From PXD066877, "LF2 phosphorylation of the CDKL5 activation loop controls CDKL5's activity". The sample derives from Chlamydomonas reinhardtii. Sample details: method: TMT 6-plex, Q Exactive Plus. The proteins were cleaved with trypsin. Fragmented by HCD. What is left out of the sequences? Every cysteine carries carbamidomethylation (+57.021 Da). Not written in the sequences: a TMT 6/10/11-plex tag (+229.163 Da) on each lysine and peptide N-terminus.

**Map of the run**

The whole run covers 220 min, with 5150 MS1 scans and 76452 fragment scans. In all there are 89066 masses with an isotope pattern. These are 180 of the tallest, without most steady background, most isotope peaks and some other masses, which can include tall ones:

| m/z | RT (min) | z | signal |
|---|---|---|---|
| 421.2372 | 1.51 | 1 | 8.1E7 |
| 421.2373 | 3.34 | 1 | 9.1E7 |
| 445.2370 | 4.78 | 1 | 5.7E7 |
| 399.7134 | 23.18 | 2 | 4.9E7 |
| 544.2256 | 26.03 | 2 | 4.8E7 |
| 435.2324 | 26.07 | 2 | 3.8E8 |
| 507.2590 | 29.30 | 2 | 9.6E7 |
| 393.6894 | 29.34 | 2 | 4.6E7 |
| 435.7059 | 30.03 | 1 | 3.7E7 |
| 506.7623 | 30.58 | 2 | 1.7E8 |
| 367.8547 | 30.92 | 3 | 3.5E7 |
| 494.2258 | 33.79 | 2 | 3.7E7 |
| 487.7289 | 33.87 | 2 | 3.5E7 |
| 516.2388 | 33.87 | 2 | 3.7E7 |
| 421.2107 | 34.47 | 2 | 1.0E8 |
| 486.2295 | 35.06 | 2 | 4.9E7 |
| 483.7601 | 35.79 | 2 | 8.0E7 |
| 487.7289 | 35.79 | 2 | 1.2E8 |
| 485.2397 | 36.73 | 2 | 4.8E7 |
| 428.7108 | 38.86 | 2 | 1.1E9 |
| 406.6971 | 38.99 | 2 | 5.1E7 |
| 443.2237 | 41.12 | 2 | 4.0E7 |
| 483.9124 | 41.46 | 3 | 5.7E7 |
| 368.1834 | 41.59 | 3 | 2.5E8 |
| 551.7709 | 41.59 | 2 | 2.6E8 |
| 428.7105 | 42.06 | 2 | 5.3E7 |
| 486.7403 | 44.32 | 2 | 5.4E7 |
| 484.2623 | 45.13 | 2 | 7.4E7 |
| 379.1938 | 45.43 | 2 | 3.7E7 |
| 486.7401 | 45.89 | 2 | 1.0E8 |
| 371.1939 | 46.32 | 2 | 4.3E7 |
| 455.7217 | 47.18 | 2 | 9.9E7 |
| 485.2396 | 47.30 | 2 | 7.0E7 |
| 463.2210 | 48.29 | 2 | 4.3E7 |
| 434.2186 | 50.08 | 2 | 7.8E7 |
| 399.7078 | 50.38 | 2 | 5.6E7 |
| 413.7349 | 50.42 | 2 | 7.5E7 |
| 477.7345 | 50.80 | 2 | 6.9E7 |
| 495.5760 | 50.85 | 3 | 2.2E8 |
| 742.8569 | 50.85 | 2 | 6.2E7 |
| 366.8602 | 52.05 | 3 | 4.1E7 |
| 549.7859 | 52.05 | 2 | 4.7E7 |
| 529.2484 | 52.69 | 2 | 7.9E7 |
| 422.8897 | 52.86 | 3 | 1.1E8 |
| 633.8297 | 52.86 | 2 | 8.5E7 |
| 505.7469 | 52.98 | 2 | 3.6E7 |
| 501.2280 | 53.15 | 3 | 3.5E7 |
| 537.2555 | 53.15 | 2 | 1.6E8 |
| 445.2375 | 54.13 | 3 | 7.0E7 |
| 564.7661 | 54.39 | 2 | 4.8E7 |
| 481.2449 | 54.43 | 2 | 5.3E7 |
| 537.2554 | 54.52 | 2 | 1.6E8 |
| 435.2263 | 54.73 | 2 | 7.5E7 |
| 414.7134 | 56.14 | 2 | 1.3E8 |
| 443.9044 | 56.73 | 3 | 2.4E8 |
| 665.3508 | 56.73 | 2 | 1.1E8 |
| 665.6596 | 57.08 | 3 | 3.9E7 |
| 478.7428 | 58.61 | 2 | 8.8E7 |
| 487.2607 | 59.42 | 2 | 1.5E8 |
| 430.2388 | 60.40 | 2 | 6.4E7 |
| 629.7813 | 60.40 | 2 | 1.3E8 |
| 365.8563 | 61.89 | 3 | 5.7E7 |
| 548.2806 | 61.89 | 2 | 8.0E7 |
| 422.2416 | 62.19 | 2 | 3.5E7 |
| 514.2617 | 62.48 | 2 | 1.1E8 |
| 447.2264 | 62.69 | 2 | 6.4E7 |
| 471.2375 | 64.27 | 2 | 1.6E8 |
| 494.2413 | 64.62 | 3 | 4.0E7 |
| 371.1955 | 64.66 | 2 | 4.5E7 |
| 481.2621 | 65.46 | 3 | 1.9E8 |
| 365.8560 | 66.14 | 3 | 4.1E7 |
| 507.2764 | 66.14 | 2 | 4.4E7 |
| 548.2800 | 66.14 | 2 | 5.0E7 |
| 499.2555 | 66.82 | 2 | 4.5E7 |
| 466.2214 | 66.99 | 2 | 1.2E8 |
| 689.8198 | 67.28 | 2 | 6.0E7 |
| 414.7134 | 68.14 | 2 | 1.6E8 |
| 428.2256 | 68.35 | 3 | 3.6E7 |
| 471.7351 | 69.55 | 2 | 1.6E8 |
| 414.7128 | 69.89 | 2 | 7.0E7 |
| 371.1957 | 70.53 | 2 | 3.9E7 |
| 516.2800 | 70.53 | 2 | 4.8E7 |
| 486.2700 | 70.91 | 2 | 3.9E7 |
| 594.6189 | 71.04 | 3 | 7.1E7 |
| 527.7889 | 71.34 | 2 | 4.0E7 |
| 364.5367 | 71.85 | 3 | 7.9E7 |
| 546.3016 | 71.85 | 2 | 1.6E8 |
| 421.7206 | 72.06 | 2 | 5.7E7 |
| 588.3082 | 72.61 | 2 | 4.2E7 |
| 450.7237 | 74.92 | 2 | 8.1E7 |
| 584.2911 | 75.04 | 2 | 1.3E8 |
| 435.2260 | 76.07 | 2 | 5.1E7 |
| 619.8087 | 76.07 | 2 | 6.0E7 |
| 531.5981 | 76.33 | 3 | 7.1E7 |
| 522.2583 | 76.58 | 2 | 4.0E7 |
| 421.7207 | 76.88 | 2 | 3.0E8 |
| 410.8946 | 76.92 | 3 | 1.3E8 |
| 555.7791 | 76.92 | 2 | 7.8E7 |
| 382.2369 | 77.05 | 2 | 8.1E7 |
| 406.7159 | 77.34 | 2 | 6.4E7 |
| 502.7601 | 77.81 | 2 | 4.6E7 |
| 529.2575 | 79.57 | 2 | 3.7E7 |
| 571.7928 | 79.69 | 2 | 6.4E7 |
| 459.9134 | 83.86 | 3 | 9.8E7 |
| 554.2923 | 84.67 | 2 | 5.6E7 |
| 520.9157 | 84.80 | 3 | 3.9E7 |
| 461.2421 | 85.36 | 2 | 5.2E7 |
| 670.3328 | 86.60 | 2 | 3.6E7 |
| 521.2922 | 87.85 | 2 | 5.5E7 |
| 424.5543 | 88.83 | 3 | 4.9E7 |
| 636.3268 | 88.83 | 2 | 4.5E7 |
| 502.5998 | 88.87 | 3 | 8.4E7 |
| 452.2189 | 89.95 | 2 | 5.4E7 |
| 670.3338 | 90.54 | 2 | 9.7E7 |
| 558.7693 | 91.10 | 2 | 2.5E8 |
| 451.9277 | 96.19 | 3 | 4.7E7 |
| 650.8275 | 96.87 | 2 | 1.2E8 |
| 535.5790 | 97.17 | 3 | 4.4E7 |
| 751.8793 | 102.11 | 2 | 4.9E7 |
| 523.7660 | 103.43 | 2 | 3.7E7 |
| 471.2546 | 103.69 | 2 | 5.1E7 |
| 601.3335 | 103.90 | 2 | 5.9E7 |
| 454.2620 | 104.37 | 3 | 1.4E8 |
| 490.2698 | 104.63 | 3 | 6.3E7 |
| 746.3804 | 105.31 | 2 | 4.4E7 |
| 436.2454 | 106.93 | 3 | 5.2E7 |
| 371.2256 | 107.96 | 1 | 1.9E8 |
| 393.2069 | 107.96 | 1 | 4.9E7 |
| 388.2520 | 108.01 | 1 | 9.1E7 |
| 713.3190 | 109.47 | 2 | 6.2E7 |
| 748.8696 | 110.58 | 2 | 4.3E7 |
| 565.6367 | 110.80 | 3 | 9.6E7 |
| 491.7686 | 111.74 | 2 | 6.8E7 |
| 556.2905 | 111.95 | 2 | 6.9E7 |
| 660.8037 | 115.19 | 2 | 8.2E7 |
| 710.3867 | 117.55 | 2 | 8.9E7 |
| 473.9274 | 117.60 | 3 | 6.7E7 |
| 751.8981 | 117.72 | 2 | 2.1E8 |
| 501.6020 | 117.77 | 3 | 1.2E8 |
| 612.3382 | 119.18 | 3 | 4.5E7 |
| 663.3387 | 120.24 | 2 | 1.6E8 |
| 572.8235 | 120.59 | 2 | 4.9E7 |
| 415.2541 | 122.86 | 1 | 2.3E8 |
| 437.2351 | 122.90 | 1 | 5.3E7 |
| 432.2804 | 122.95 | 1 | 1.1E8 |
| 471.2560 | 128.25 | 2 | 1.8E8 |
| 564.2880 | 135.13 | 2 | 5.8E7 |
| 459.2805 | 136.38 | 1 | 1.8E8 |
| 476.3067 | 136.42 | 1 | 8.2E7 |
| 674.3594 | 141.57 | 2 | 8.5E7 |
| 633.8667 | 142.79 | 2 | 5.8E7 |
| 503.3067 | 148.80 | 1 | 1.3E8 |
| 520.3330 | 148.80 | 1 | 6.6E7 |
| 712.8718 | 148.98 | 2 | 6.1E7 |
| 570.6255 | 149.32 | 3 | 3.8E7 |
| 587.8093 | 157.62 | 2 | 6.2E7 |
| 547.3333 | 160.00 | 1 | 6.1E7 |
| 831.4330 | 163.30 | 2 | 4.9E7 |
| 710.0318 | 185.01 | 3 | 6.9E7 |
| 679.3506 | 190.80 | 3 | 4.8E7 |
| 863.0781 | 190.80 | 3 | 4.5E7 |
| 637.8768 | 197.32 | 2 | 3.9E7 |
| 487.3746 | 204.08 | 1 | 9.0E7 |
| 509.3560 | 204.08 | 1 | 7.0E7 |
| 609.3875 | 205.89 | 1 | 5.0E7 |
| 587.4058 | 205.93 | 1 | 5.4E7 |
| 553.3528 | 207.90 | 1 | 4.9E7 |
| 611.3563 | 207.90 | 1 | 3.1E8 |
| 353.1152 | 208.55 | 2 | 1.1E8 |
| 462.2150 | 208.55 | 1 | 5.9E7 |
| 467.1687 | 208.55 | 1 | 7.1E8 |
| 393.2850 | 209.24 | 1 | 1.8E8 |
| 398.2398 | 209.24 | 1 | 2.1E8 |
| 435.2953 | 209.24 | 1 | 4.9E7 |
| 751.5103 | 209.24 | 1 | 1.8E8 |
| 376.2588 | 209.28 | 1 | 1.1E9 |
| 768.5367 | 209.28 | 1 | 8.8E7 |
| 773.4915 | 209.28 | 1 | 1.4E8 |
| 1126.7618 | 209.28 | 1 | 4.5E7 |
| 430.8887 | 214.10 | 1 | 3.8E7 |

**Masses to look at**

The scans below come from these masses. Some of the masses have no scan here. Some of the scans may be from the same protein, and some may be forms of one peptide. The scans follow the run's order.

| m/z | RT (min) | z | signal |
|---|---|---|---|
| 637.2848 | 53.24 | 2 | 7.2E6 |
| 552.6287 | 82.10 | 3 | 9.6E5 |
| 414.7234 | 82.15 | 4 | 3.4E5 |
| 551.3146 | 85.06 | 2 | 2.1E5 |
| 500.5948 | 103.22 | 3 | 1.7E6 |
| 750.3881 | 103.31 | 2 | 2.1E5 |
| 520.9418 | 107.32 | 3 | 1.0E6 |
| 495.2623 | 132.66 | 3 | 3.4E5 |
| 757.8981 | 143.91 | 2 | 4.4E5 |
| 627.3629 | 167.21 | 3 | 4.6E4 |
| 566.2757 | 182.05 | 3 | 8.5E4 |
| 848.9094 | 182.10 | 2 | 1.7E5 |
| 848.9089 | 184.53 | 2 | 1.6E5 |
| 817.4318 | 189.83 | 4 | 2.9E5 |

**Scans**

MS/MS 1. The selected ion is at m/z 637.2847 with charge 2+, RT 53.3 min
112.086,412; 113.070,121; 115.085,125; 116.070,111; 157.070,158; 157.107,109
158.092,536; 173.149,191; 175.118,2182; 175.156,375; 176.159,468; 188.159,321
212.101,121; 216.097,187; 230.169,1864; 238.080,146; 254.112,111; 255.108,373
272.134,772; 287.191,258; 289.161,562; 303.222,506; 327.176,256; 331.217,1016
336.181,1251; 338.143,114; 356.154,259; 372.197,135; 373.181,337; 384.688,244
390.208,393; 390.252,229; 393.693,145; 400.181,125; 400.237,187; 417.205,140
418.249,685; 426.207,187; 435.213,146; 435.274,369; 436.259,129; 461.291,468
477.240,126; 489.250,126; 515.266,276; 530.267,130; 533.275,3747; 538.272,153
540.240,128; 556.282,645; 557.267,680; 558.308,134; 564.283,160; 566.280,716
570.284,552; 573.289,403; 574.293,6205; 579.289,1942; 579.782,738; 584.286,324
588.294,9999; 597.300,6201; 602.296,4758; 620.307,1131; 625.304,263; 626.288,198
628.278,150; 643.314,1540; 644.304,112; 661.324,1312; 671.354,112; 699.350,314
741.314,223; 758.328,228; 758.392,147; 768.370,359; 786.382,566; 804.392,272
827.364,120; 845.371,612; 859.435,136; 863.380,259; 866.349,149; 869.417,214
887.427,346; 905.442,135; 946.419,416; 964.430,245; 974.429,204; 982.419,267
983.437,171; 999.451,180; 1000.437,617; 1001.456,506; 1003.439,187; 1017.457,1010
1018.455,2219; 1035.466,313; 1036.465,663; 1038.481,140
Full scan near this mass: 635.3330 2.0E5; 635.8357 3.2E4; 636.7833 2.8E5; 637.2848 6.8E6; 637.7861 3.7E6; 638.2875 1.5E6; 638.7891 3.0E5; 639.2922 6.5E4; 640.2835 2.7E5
Sequence: TSDS[Phospho]PSTNR
Certainty: 99%
Other contenders: nothing close
From: Serine/threonine-protein phosphatase (CHLRE_01g050850v5, A0A2K3E829)
Interpreted peaks:
* 112.086 = imm(R-NH3)
* 157.107 = y1-H2O
* 158.092 = y1-NH3
* 175.118 = y1
* 216.097 = internal TN
* 230.169 = whole tag
* 272.134 = y2-NH3
* 289.161 = y2
* 303.222 = a1
* 331.217 = b1
* 372.197 = y3-H2O
* 373.181 = y3-NH3
* 390.208 = y3
* 390.252 = a2
* 400.181 = internal PSTN
* 400.237 = b2-H2O
* 418.249 = b2
* 477.240 = y4
* 515.266 = b3-H2O
* 533.275 = b3
* 556.282 = y5-H2O
* 557.267 = y5-NH3
* 574.293 = y5
* 588.294 = p-H3PO4^2
* 602.296 = b4-H3PO4
* 628.278 = p-H2O^2
* 643.314 = y6-H3PO4
* 699.350 = b5-H3PO4
* 786.382 = b6-H3PO4
* 845.371 = y8-H3PO4
* 866.349 = b6-H2O
* 887.427 = b7-H3PO4

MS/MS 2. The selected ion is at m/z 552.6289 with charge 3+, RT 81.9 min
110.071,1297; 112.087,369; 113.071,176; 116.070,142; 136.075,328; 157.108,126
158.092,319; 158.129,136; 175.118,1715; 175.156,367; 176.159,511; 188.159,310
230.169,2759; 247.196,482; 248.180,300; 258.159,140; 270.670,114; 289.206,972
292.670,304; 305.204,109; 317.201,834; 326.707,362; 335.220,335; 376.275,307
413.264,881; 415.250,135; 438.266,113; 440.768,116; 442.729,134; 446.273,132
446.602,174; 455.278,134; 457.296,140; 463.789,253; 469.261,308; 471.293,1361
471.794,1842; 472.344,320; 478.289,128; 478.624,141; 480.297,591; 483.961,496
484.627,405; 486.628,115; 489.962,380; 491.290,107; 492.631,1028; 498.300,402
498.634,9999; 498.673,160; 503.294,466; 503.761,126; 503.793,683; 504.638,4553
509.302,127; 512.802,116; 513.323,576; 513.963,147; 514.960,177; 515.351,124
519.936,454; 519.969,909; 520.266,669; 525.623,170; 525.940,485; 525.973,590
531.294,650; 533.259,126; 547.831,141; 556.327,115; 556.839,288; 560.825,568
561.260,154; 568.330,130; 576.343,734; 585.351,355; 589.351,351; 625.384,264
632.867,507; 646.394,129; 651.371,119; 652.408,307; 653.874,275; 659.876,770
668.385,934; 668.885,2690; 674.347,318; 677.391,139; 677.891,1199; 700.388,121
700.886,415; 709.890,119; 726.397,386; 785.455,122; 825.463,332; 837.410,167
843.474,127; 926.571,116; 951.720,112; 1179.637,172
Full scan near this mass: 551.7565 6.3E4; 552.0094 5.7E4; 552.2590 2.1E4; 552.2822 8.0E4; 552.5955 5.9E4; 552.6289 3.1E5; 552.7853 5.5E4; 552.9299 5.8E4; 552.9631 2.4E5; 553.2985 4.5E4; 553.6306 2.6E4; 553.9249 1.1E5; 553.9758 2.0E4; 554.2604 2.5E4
Sequence: SM[Oxidation]S[Phospho]VTGVHKR
Certainty: 95%
Other contenders: S[Phospho]M[Oxidation]SVTGVHKR (5%)
From: Serine/threonine-protein phosphatase (CHLRE_01g050850v5, A0A2K3E829)
Interpreted peaks under the best match:
* 110.071 = imm(H)
* 112.087 = imm(R-NH3)
* 157.108 = y1-H2O
* 158.092 = y1-NH3
* 175.118 = y1
* 230.169 = whole tag
* 289.206 = a1
* 317.201 = b1
* 326.707 = y3-NH3^2
* 335.220 = y3^2
* 413.264 = y5^2
* 455.278 = y6-NH3^2
* 463.789 = y6^2
* 513.323 = y7^2
* 515.351 = y2-NH3
* 519.969 = p-H3PO4^3
* 531.294 = p-CH4SO^3
* 533.259 = b3-H3PO4
* 547.831 = y8-H3PO4^2
* 652.408 = y3-NH3
* 926.571 = y6

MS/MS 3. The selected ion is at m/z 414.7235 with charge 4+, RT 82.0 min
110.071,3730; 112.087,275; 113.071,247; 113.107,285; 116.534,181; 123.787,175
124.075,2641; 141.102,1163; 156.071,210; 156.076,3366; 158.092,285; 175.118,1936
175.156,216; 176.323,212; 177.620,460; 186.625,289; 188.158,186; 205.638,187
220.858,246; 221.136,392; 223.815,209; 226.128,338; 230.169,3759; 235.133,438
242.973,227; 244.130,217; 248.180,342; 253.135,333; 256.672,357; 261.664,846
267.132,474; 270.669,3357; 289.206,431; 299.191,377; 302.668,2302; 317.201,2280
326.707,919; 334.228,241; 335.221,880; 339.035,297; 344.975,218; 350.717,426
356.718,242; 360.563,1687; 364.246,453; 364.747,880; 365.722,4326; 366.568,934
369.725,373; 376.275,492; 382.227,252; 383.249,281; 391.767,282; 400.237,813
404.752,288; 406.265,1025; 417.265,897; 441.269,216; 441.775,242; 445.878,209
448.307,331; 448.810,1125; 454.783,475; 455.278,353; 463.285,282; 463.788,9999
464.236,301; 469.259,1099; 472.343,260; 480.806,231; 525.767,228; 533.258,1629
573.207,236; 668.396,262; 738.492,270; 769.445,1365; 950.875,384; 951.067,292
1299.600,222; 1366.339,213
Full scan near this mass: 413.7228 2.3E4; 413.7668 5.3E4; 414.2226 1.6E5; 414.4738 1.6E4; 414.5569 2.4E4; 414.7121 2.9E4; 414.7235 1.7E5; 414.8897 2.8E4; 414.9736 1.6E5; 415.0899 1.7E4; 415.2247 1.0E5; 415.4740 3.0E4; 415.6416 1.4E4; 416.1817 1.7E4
The same neutral mass as scan 2, in a different charge state and at about the same time. Recurring here: scan 2's b1, y1, y3^2 and y6^2.
Sequence: SM[Oxidation]S[Phospho]VTGVHKR
Certainty: 85%
Other contenders: SM[Oxidation]SVT[Phospho]GVHKR (5%)
From: Serine/threonine-protein phosphatase (CHLRE_01g050850v5, A0A2K3E829)
Interpreted peaks under the best match:
* 110.071 = imm(H)
* 112.087 = imm(R-NH3)
* 158.092 = y1-NH3
* 175.118 = y1
* 223.815 = y3^3
* 230.169 = whole tag
* 289.206 = a1
* 317.201 = b1
* 326.707 = y3-NH3^2
* 335.221 = y3^2
* 400.237 = b2-CH4SO
* 404.752 = y5-NH3^2
* 454.783 = y6-H2O^2
* 455.278 = y6-NH3^2
* 463.788 = y6^2
* 464.236 = b2
* 533.258 = b3-H3PO4

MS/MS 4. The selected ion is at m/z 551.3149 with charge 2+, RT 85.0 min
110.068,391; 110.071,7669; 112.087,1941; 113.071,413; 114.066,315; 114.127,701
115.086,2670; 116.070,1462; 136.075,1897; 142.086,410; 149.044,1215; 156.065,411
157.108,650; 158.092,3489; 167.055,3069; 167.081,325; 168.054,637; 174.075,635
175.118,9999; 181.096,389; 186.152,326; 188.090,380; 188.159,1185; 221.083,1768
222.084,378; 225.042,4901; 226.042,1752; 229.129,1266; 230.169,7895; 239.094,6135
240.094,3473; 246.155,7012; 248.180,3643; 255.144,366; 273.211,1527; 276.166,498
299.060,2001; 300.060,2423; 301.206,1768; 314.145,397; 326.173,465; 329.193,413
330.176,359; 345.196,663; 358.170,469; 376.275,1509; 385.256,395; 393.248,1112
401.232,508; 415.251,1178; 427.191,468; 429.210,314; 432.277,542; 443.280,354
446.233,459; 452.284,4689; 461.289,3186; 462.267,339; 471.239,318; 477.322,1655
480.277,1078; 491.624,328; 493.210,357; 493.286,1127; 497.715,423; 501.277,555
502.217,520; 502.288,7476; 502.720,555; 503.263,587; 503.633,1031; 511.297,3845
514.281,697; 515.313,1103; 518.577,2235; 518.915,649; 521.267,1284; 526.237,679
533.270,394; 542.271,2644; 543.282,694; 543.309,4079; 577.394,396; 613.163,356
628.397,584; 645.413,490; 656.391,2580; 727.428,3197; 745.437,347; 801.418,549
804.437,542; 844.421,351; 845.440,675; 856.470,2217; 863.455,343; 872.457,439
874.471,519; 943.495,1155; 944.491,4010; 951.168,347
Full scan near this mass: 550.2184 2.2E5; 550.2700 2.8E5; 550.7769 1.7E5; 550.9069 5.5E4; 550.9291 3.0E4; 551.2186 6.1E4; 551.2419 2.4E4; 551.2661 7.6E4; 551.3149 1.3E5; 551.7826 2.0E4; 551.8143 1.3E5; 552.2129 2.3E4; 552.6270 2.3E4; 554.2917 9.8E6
Sequence: ANQLAEAR
Certainty: 99%
Other contenders: nothing close
From: Polycystin cation channel PKD1/PKD2 domain-containing protein (CHLRE_17g715300v5, A0A2K3CPX6)
Interpreted peaks:
* 112.087 = imm(R-NH3)
* 157.108 = y1-H2O
* 158.092 = y1-NH3
* 175.118 = y1
* 229.129 = y2-NH3
* 230.169 = whole tag
* 246.155 = y2
* 273.211 = a1
* 301.206 = b1
* 358.170 = y3-NH3
* 415.251 = b2
* 429.210 = y4-NH3
* 446.233 = y4
* 515.313 = a3
* 543.309 = b3
* 628.397 = a4
* 656.391 = b4
* 727.428 = b5
* 801.418 = y7
* 856.470 = b6

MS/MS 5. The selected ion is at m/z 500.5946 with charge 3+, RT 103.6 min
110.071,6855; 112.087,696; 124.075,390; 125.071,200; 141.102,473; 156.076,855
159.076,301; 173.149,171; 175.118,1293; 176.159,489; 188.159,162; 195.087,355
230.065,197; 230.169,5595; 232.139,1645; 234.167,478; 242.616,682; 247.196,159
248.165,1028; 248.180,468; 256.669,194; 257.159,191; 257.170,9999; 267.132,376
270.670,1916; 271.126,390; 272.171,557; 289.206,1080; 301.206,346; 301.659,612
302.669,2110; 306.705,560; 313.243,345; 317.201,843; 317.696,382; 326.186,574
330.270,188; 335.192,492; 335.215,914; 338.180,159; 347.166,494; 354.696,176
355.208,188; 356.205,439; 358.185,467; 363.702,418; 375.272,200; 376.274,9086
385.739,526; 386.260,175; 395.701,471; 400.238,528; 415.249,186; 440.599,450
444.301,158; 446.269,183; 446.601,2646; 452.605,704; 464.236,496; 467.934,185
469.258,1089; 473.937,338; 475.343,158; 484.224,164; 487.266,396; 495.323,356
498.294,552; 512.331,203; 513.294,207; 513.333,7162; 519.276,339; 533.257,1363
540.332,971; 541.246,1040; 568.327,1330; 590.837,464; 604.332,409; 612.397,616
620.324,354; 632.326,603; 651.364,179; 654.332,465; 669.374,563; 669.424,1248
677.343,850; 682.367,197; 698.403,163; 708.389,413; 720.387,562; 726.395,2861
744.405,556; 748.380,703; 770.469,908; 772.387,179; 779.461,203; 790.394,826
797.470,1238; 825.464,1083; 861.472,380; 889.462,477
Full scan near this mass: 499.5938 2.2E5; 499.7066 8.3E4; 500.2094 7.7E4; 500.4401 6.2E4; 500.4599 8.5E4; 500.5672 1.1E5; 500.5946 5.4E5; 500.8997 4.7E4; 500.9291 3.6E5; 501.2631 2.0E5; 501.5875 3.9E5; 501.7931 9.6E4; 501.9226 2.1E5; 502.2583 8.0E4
Relative to scan 2, the neutral mass is about 156.10 Da lighter. Recurring here: scan 2's b1. Shifted by that mass, divided by the ion's charge: that scan's y3^2 to 257.170 (y2^2 here), y5^2 to 335.215 (y4^2 here), y6 to 770.469 (y5 here), y6^2 to 385.739 (y5^2 here).
Sequence: SM[Oxidation]S[Phospho]VTGVHK
Certainty: 99%
Other contenders: nothing close
From: Serine/threonine-protein phosphatase (CHLRE_01g050850v5, A0A2K3E829)
Interpreted peaks:
* 110.071 = imm(H)
* 159.076 = internal TG
* 230.169 = whole tag
* 257.170 = y2^2
* 289.206 = a1
* 306.705 = y3^2
* 317.201 = b1
* 335.215 = y4^2
* 376.274 = y1
* 385.739 = y5^2
* 400.238 = b2-CH4SO
* 464.236 = b2
* 467.934 = p-H3PO4^3
* 495.323 = y2-H2O
* 513.333 = y2
* 533.257 = b3-H3PO4
* 612.397 = y3
* 632.326 = b4-H3PO4
* 669.424 = y4
* 770.469 = y5
* 790.394 = b6-H3PO4
* 889.462 = b7-H3PO4

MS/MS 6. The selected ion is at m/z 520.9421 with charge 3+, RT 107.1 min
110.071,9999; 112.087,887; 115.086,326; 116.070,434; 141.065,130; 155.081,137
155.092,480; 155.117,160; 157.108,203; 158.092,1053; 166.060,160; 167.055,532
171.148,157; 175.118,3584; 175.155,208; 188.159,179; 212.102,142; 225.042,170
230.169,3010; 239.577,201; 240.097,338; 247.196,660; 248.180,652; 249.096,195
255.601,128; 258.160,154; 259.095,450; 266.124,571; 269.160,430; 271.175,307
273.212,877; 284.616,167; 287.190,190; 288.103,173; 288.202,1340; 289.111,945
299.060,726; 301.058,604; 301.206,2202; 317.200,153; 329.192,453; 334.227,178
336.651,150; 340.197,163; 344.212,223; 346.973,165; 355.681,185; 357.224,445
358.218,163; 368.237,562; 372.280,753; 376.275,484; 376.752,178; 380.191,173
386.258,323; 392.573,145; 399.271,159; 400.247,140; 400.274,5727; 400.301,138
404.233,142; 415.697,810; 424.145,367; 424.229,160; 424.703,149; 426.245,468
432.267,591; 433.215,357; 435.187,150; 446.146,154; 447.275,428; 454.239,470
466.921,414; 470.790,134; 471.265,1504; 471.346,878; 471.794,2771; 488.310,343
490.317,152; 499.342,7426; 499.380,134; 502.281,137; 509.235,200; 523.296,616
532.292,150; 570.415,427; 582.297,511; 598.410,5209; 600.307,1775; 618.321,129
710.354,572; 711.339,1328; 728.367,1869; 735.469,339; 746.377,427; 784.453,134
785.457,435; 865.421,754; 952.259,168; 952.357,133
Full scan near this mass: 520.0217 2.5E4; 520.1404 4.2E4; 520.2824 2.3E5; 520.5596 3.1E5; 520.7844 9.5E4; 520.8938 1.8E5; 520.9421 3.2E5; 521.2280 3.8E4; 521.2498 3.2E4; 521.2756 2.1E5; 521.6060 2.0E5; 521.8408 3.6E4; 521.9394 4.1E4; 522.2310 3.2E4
Sequence: AVVVHQENS[Phospho]LR
Certainty: 99%
Other contenders: nothing close
From: Serine/threonine-protein phosphatase (CHLRE_01g050850v5, A0A2K3E829)
Interpreted peaks:
* 110.071 = imm(H)
* 112.087 = imm(R-NH3)
* 157.108 = y1-H2O
* 158.092 = y1-NH3
* 175.118 = y1
* 230.169 = whole tag
* 266.124 = internal HQ
* 271.175 = y2-NH3
* 273.212 = a1
* 288.202 = y2
* 301.206 = b1
* 357.224 = y3-H3PO4
* 368.237 = b5^2
* 372.280 = a2
* 400.274 = b2
* 432.267 = b6^2
* 433.215 = y7-H3PO4^2
* 471.265 = y4-H3PO4
* 471.346 = a3
* 499.342 = b3
* 570.415 = a4
* 598.410 = b4
* 600.307 = y5-H3PO4
* 728.367 = y6-H3PO4
* 735.469 = b5
* 865.421 = y7-H3PO4

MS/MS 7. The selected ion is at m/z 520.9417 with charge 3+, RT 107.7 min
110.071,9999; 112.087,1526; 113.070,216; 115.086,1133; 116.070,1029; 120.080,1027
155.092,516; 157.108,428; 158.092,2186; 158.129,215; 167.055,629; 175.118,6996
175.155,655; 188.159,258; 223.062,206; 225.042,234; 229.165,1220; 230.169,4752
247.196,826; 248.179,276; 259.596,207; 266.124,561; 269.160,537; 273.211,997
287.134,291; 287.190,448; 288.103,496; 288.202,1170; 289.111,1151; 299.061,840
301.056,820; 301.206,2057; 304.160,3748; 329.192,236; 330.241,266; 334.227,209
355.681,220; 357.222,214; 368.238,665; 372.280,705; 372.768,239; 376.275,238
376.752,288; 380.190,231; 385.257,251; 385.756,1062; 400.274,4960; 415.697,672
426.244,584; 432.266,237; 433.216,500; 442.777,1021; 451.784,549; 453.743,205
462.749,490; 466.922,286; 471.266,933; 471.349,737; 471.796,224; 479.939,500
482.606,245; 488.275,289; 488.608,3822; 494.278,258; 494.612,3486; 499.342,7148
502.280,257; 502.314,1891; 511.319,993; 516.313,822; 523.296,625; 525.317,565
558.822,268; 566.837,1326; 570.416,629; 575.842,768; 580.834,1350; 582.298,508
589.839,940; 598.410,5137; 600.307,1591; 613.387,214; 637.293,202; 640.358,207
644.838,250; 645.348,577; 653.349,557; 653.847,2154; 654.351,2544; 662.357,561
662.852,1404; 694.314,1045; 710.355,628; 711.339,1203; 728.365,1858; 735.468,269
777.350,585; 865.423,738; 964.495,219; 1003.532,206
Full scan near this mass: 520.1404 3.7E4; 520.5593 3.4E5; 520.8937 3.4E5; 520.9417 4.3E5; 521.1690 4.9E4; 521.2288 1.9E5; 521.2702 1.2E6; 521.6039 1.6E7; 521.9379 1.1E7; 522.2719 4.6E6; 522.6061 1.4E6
The same precursor as scan 6. Recurring here: scan 6's b2, b3, b4, b5, b5^2, b6^2, y1 and y2.
Sequence: AVVVHQENS[Phospho]LR
Certainty: 99%
Other contenders: nothing close
From: Serine/threonine-protein phosphatase (CHLRE_01g050850v5, A0A2K3E829)
Interpreted peaks:
* 110.071 = imm(H)
* 112.087 = imm(R-NH3)
* 157.108 = y1-H2O
* 158.092 = y1-NH3
* 175.118 = y1
* 230.169 = whole tag
* 266.124 = internal HQ
* 273.211 = a1
* 288.202 = y2
* 301.206 = b1
* 357.222 = y3-H3PO4
* 368.238 = b5^2
* 372.280 = a2
* 400.274 = b2
* 432.266 = b6^2
* 433.216 = y7-H3PO4^2
* 471.266 = y4-H3PO4
* 471.349 = a3
* 488.275 = p-H3PO4^3
* 499.342 = b3
* 570.416 = a4
* 598.410 = b4
* 600.307 = y5-H3PO4
* 728.365 = y6-H3PO4
* 735.468 = b5
* 865.423 = y7-H3PO4
* 964.495 = y8-H3PO4

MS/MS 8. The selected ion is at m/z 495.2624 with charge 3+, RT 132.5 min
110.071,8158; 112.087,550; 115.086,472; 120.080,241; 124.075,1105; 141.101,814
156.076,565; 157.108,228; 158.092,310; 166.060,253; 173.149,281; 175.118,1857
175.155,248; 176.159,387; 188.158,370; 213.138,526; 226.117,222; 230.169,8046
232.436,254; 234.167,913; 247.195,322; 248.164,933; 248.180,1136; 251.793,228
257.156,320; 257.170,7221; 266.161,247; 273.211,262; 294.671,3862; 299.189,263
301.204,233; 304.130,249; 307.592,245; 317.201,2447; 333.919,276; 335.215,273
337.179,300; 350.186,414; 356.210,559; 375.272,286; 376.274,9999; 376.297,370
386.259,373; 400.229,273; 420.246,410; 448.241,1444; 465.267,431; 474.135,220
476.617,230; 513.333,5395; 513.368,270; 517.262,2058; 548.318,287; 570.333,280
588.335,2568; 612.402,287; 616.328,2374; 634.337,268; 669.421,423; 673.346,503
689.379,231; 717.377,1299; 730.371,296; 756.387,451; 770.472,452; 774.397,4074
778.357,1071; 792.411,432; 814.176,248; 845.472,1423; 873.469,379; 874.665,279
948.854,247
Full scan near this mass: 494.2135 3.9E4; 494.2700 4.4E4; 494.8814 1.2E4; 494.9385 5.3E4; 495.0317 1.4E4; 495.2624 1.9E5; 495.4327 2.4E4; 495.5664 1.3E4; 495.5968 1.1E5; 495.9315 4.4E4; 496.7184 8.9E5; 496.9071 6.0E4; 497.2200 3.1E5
Against scan 5, this peptide measures about 16.00 Da lighter. Recurring here: that scan's b1, y1, y2, y2^2, y3, y4, y4^2 and y5. Shifted by that mass: scan 5's b2 to 448.241.
Sequence: SMS[Phospho]VTGVHK
Certainty: 95%
Other contenders: nothing close
From: Serine/threonine-protein phosphatase (CHLRE_01g050850v5, A0A2K3E829)
Interpreted peaks:
* 110.071 = imm(H)
* 230.169 = whole tag
* 257.170 = y2^2
* 317.201 = b1
* 335.215 = y4^2
* 376.274 = y1
* 420.246 = a2
* 448.241 = b2
* 513.333 = y2
* 517.262 = b3-H3PO4
* 612.402 = y3
* 616.328 = b4-H3PO4
* 669.421 = y4
* 717.377 = b5-H3PO4
* 770.472 = y5
* 774.397 = b6-H3PO4
* 873.469 = b7-H3PO4

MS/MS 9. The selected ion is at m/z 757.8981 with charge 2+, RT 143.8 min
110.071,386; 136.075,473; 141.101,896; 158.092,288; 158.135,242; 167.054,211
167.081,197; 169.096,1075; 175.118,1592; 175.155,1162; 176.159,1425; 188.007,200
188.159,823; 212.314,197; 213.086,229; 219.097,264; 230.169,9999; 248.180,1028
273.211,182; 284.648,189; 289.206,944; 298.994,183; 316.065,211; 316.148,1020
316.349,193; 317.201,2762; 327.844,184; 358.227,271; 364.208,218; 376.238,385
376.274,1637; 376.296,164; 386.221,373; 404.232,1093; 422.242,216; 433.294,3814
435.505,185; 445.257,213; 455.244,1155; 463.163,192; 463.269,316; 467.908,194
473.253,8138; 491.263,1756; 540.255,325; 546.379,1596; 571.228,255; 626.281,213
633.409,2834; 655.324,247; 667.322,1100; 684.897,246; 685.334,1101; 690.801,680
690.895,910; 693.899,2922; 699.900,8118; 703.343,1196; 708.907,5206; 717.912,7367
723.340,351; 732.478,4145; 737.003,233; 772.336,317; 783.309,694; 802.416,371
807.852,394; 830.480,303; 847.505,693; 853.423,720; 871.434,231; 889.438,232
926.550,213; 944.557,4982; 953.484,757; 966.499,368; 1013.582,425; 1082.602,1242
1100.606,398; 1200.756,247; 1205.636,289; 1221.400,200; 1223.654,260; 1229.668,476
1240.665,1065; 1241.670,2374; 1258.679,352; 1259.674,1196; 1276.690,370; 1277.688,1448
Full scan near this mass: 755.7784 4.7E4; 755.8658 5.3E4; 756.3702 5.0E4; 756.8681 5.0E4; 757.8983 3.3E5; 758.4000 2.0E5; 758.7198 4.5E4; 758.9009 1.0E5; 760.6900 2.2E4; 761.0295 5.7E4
Sequence: SSS[Phospho]PDVSLGK
Certainty: 99%
Other contenders: nothing close
From: Serine/threonine-protein phosphatase (CHLRE_01g050850v5, A0A2K3E829)
Interpreted peaks:
* 230.169 = whole tag
* 289.206 = a1
* 317.201 = b1
* 358.227 = y5-NH3^2
* 376.238 = a2
* 376.274 = y1
* 386.221 = b2-H2O
* 404.232 = b2
* 433.294 = y2
* 473.253 = b3-H3PO4
* 546.379 = y3
* 571.228 = b3
* 633.409 = y4
* 685.334 = b5-H3PO4
* 708.907 = p-H3PO4^2
* 732.478 = y5
* 783.309 = b5
* 830.480 = y6-NH3
* 847.505 = y6
* 871.434 = b7-H3PO4
* 926.550 = y7-H2O
* 944.557 = y7
* 1013.582 = y8-H3PO4
* 1100.606 = y9-H3PO4

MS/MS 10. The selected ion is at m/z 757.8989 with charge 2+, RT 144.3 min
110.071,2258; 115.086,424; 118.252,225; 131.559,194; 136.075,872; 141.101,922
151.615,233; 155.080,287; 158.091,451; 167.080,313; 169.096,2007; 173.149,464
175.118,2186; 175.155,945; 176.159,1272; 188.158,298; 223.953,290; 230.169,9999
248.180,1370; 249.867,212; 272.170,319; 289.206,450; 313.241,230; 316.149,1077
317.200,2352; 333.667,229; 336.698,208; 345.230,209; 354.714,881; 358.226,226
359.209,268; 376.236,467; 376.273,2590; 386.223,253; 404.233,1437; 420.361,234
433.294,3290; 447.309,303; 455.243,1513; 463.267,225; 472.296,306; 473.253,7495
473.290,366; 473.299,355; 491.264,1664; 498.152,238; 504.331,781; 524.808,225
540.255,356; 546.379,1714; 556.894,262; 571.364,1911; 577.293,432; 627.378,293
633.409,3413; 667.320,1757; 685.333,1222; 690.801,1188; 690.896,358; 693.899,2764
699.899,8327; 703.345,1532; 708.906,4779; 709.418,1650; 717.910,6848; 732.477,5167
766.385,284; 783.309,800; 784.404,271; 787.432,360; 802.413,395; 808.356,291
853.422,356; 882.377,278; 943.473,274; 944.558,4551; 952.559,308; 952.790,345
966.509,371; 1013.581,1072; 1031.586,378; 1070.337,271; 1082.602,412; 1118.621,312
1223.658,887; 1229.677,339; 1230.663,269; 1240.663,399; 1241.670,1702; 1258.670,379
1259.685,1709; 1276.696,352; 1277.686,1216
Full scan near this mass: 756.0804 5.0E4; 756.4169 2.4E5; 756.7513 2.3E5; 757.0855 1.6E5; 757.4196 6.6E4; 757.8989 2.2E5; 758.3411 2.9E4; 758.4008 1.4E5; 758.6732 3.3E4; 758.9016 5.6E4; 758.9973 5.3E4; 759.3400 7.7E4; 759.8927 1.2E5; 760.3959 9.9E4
The same precursor as scan 9. Recurring here: scan 9's b2, b5, y1, y2, y3, y4, y5 and y7.
Sequence: SSS[Phospho]PDVSLGK
Certainty: 98%
Other contenders: nothing close
From: Serine/threonine-protein phosphatase (CHLRE_01g050850v5, A0A2K3E829)
Interpreted peaks:
* 230.169 = whole tag
* 289.206 = a1
* 317.200 = b1
* 358.226 = y5-NH3^2
* 376.236 = a2
* 376.273 = y1
* 386.223 = b2-H2O
* 404.233 = b2
* 433.294 = y2
* 473.253 = b3-H3PO4
* 546.379 = y3
* 633.409 = y4
* 685.333 = b5-H3PO4
* 708.906 = p-H3PO4^2
* 732.477 = y5
* 783.309 = b5
* 784.404 = b6-H3PO4
* 882.377 = b6
* 944.558 = y7
* 1013.581 = y8-H3PO4

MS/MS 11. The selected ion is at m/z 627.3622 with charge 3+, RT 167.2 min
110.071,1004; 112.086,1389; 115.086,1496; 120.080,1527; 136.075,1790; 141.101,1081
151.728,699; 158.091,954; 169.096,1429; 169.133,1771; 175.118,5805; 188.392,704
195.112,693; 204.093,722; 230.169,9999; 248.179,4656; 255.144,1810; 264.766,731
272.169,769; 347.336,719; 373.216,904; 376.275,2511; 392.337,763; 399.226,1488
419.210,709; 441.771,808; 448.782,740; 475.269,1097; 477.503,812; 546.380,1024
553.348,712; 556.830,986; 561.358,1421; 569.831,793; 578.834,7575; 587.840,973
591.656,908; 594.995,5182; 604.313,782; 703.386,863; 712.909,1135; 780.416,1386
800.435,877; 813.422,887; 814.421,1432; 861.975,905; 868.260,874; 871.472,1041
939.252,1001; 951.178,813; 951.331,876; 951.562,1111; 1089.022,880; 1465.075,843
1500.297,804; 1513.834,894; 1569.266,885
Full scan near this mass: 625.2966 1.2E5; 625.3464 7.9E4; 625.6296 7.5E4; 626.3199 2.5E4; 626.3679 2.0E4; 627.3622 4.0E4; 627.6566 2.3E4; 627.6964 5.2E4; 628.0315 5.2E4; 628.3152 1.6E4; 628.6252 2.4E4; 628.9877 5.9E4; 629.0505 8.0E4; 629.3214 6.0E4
Sequence: ANRPELVAPVFNAPR
Certainty: 99%
Other contenders: nothing close
From: Polycystin cation channel PKD1/PKD2 domain-containing protein (CHLRE_17g715300v5, A0A2K3CPX6)
Interpreted peaks:
* 112.086 = imm(R-NH3)
* 120.080 = imm(F)
* 158.091 = y1-NH3
* 175.118 = y1
* 230.169 = whole tag
* 255.144 = y2-NH3
* 272.169 = y2
* 399.226 = b5^2
* 553.348 = b3-H2O
* 604.313 = y5
* 703.386 = y6
* 780.416 = b5-NH3
* 800.435 = y7
* 871.472 = y8

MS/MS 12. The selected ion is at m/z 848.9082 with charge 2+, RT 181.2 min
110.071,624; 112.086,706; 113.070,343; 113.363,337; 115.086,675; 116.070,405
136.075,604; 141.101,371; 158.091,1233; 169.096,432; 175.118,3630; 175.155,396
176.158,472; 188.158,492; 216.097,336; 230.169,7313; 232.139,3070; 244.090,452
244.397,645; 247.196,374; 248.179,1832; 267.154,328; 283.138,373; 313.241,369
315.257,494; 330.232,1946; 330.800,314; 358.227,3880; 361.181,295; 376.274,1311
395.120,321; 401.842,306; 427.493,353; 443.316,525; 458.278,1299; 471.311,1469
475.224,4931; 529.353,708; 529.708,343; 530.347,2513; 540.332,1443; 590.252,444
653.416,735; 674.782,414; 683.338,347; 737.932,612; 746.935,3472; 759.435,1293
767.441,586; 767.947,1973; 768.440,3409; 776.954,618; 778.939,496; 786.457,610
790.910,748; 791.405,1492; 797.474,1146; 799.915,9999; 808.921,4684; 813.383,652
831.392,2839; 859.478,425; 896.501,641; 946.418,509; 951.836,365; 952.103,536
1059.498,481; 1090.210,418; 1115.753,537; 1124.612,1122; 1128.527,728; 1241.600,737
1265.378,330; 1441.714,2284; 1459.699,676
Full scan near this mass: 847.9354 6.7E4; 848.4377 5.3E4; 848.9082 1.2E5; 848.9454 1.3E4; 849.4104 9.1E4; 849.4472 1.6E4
Sequence: QLS[Phospho]IDQLDNEGR
Certainty: 99%
Other contenders: nothing close
From: Serine/threonine-protein phosphatase (CHLRE_01g050850v5, A0A2K3E829)
Interpreted peaks:
* 112.086 = imm(R-NH3)
* 158.091 = y1-NH3
* 175.118 = y1
* 216.097 = internal DQ-CO
* 230.169 = whole tag
* 232.139 = y2
* 244.090 = internal DQ
* 330.232 = a1
* 358.227 = b1
* 361.181 = y3
* 443.316 = a2
* 471.311 = b2
* 475.224 = y4
* 540.332 = b3-H3PO4
* 590.252 = y5
* 653.416 = b4-H3PO4
* 768.440 = b5-H3PO4
* 799.915 = p-H3PO4^2
* 813.383 = y7-H2O
* 831.392 = y7
* 896.501 = b6-H3PO4
* 946.418 = y8
* 1059.498 = y9
* 1124.612 = b8-H3PO4
* 1128.527 = y10-H3PO4
* 1241.600 = y11-H3PO4

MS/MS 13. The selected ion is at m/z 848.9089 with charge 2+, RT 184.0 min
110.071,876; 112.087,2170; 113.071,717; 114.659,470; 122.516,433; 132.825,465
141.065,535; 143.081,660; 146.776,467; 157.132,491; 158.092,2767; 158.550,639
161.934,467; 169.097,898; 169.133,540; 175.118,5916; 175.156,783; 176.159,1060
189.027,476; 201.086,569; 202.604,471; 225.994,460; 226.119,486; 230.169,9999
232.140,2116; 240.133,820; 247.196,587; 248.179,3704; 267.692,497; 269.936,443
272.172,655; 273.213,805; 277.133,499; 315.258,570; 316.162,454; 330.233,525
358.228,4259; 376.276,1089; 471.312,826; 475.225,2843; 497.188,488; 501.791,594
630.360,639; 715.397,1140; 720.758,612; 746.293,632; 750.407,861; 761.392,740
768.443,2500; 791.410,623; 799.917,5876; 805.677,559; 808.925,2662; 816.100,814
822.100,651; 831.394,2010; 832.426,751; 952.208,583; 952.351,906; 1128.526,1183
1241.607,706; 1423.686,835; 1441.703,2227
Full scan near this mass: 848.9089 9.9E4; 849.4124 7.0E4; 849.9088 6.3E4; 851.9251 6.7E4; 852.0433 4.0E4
Same precursor as scan 12, but 3 min later. The peaks in common include that scan's b1, b2, y1, y2, y4 and y7.
Sequence: QLS[Phospho]IDQLDNEGR
Certainty: 99%
Other contenders: nothing close
From: Serine/threonine-protein phosphatase (CHLRE_01g050850v5, A0A2K3E829)
Interpreted peaks:
* 112.087 = imm(R-NH3)
* 158.092 = y1-NH3
* 175.118 = y1
* 230.169 = whole tag
* 232.140 = y2
* 330.233 = a1
* 358.228 = b1
* 471.312 = b2
* 475.225 = y4
* 768.443 = b5-H3PO4
* 799.917 = p-H3PO4^2
* 831.394 = y7
* 1128.526 = y10-H3PO4
* 1241.607 = y11-H3PO4

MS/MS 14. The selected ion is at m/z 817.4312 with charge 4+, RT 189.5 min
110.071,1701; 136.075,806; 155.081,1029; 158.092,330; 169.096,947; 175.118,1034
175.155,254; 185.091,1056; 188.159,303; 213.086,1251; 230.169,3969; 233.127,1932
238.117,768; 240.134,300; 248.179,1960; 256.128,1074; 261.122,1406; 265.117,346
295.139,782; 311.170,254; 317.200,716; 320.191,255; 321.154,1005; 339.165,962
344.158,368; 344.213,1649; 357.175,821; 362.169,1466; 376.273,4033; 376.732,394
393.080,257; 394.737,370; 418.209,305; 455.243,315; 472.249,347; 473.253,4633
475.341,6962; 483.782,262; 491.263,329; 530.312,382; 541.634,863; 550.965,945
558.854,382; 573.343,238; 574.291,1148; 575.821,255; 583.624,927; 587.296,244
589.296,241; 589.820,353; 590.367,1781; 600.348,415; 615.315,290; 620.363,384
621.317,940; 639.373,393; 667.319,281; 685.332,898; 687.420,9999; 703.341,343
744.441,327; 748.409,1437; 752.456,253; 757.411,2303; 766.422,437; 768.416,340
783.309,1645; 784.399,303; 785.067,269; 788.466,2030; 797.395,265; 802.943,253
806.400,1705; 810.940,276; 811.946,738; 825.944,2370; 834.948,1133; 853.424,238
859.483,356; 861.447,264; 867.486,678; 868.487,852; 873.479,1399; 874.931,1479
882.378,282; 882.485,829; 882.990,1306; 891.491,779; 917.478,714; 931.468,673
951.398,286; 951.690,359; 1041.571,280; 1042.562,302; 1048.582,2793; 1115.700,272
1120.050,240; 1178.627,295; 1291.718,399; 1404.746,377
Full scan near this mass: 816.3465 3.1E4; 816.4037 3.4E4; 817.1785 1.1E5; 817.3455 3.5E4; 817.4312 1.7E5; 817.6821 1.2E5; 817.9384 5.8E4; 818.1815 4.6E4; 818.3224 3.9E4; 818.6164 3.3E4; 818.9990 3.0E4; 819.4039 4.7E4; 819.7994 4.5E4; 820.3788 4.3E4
Sequence: SSS[Phospho]PDVSLGKDHIPGTTPYTPDVK isolated at M+1
Certainty: 80%
Other contenders: SS[Phospho]SPDVSLGKDHIPGTTPYTPDVK isolated at M+1 (20%)
From: Serine/threonine-protein phosphatase (CHLRE_01g050850v5, A0A2K3E829)
Interpreted peaks under the best match:
* 110.071 = imm(H)
* 136.075 = imm(Y)
* 155.081 = internal PG
* 185.091 = internal PD-CO
* 213.086 = internal PD
* 230.169 = whole tag
* 233.127 = internal PY-CO
* 238.117 = internal PGT-H2O
* 256.128 = internal PGT
* 261.122 = internal PY
* 265.117 = internal YT
* 317.200 = b1
* 344.158 = internal TPY-H2O
* 344.213 = y4^2
* 357.175 = internal PGTT
* 362.169 = internal TPY
* 376.273 = y1
* 394.737 = y5^2
* 473.253 = b3-H3PO4
* 475.341 = y2
* 530.312 = internal GKD
* 573.343 = y3-NH3
* 583.624 = b12^3
* 590.367 = y3
* 621.317 = b13^3
* 685.332 = b5-H3PO4
* 687.420 = y4
* 757.411 = b11-H3PO4^2
* 783.309 = b5
* 784.399 = b6-H3PO4
* 788.466 = y5
* 797.395 = b11-H2O^2
* 806.400 = b11^2
* 825.944 = b12-H3PO4^2
* 874.931 = b12^2
* 882.378 = b6
* 882.485 = b13-H3PO4^2
* 882.990 = b13-H3PO4^2 M+1
* 931.468 = b13^2
* 951.398 = b7-H2O
* 1048.582 = y7
* 1404.746 = y11

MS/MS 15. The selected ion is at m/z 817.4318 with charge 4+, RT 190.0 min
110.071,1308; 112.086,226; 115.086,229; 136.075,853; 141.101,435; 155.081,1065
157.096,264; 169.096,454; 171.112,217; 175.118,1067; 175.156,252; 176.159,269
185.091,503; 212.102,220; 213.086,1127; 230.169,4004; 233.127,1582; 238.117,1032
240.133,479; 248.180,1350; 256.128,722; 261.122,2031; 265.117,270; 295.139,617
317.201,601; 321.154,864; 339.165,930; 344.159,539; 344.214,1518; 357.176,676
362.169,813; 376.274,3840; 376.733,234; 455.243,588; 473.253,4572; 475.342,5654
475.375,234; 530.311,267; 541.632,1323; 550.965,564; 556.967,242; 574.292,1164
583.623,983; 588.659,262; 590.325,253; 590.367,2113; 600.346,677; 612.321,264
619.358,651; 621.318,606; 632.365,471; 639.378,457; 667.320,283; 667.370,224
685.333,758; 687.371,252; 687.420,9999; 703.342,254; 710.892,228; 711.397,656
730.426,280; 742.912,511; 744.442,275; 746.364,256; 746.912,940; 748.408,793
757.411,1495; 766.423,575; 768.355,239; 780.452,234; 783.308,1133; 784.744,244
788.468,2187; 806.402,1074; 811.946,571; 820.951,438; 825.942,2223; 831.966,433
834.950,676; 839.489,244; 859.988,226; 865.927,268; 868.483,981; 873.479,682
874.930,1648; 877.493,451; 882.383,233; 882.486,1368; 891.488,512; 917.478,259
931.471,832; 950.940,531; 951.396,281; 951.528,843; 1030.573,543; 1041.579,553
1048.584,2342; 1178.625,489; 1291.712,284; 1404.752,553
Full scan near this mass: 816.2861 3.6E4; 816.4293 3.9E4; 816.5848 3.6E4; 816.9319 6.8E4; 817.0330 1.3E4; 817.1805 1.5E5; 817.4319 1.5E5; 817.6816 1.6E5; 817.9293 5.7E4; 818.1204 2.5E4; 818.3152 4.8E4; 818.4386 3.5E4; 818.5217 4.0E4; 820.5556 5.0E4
Sequence: SSS[Phospho]PDVSLGKDHIPGTTPYTPDVK isolated at M+1
Certainty: 80%
Other contenders: SS[Phospho]SPDVSLGKDHIPGTTPYTPDVK isolated at M+1 (20%)
From: Serine/threonine-protein phosphatase (CHLRE_01g050850v5, A0A2K3E829)
Interpreted peaks under the best match:
* 110.071 = imm(H)
* 136.075 = imm(Y)
* 155.081 = internal PG
* 171.112 = internal LG
* 185.091 = internal PD-CO
* 213.086 = internal PD
* 230.169 = whole tag
* 233.127 = internal PY-CO
* 238.117 = internal PGT-H2O
* 256.128 = internal PGT
* 261.122 = internal PY
* 265.117 = internal YT
* 317.201 = b1
* 344.159 = internal TPY-H2O
* 344.214 = y4^2
* 357.176 = internal PGTT
* 362.169 = internal TPY
* 376.274 = y1
* 473.253 = b3-H3PO4
* 475.342 = y2
* 530.311 = internal GKD
* 583.623 = b12^3
* 590.367 = y3
* 621.318 = b13^3
* 667.370 = internal GKDH
* 685.333 = b5-H3PO4
* 687.420 = y4
* 757.411 = b11-H3PO4^2
* 783.308 = b5
* 788.468 = y5
* 806.402 = b11^2
* 825.942 = b12-H3PO4^2
* 865.927 = b12-H2O^2
* 874.930 = b12^2
* 882.383 = b6
* 882.486 = b13-H3PO4^2
* 931.471 = b13^2
* 951.396 = b7-H2O
* 951.528 = y6
* 1030.573 = y7-H2O
* 1048.584 = y7
* 1404.752 = y11

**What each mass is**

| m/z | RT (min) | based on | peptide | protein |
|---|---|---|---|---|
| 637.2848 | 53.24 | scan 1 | TSDS[Phospho]PSTNR | Serine/threonine-protein phosphatase (A0A2K3E829) |
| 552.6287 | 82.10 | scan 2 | SM[Oxidation]S[Phospho]VTGVHKR (site uncertain) | Serine/threonine-protein phosphatase (A0A2K3E829) |
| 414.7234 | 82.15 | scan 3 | SM[Oxidation]S[Phospho]VTGVHKR (site uncertain) | Serine/threonine-protein phosphatase (A0A2K3E829) |
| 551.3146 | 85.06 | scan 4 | ANQLAEAR | Polycystin cation channel PKD1/PKD2 domain-containing protein (A0A2K3CPX6) |
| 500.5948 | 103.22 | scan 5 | SM[Oxidation]S[Phospho]VTGVHK | Serine/threonine-protein phosphatase (A0A2K3E829) |
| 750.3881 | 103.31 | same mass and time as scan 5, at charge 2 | SM[Oxidation]S[Phospho]VTGVHK | Serine/threonine-protein phosphatase (A0A2K3E829) |
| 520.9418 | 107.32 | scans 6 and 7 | AVVVHQENS[Phospho]LR | Serine/threonine-protein phosphatase (A0A2K3E829) |
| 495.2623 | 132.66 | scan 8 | SMS[Phospho]VTGVHK | Serine/threonine-protein phosphatase (A0A2K3E829) |
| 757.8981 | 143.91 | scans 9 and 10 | SSS[Phospho]PDVSLGK | Serine/threonine-protein phosphatase (A0A2K3E829) |
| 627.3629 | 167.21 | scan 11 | ANRPELVAPVFNAPR | Polycystin cation channel PKD1/PKD2 domain-containing protein (A0A2K3CPX6) |
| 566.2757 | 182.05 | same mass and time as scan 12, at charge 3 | QLS[Phospho]IDQLDNEGR | Serine/threonine-protein phosphatase (A0A2K3E829) |
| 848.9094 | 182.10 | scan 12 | QLS[Phospho]IDQLDNEGR | Serine/threonine-protein phosphatase (A0A2K3E829) |
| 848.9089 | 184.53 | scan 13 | QLS[Phospho]IDQLDNEGR | Serine/threonine-protein phosphatase (A0A2K3E829) |
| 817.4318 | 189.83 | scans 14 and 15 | SSS[Phospho]PDVSLGKDHIPGTTPYTPDVK isolated at M+1 (site uncertain) | Serine/threonine-protein phosphatase (A0A2K3E829) |

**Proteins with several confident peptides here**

- Scans 1, 2, 3, 5, 6, 7, 8, 9, 10, 12, 13, 14 and 15: 7 peptides of Serine/threonine-protein phosphatase (CHLRE_01g050850v5, A0A2K3E829). These scans cover residues 431-463, 468-478, 483-494 and 518-527 of its 885 residues.
- Scans 4 and 11: 2 peptides of Polycystin cation channel PKD1/PKD2 domain-containing protein (CHLRE_17g715300v5, A0A2K3CPX6). These scans cover residues 480-494 and 808-815 of its 1644 residues.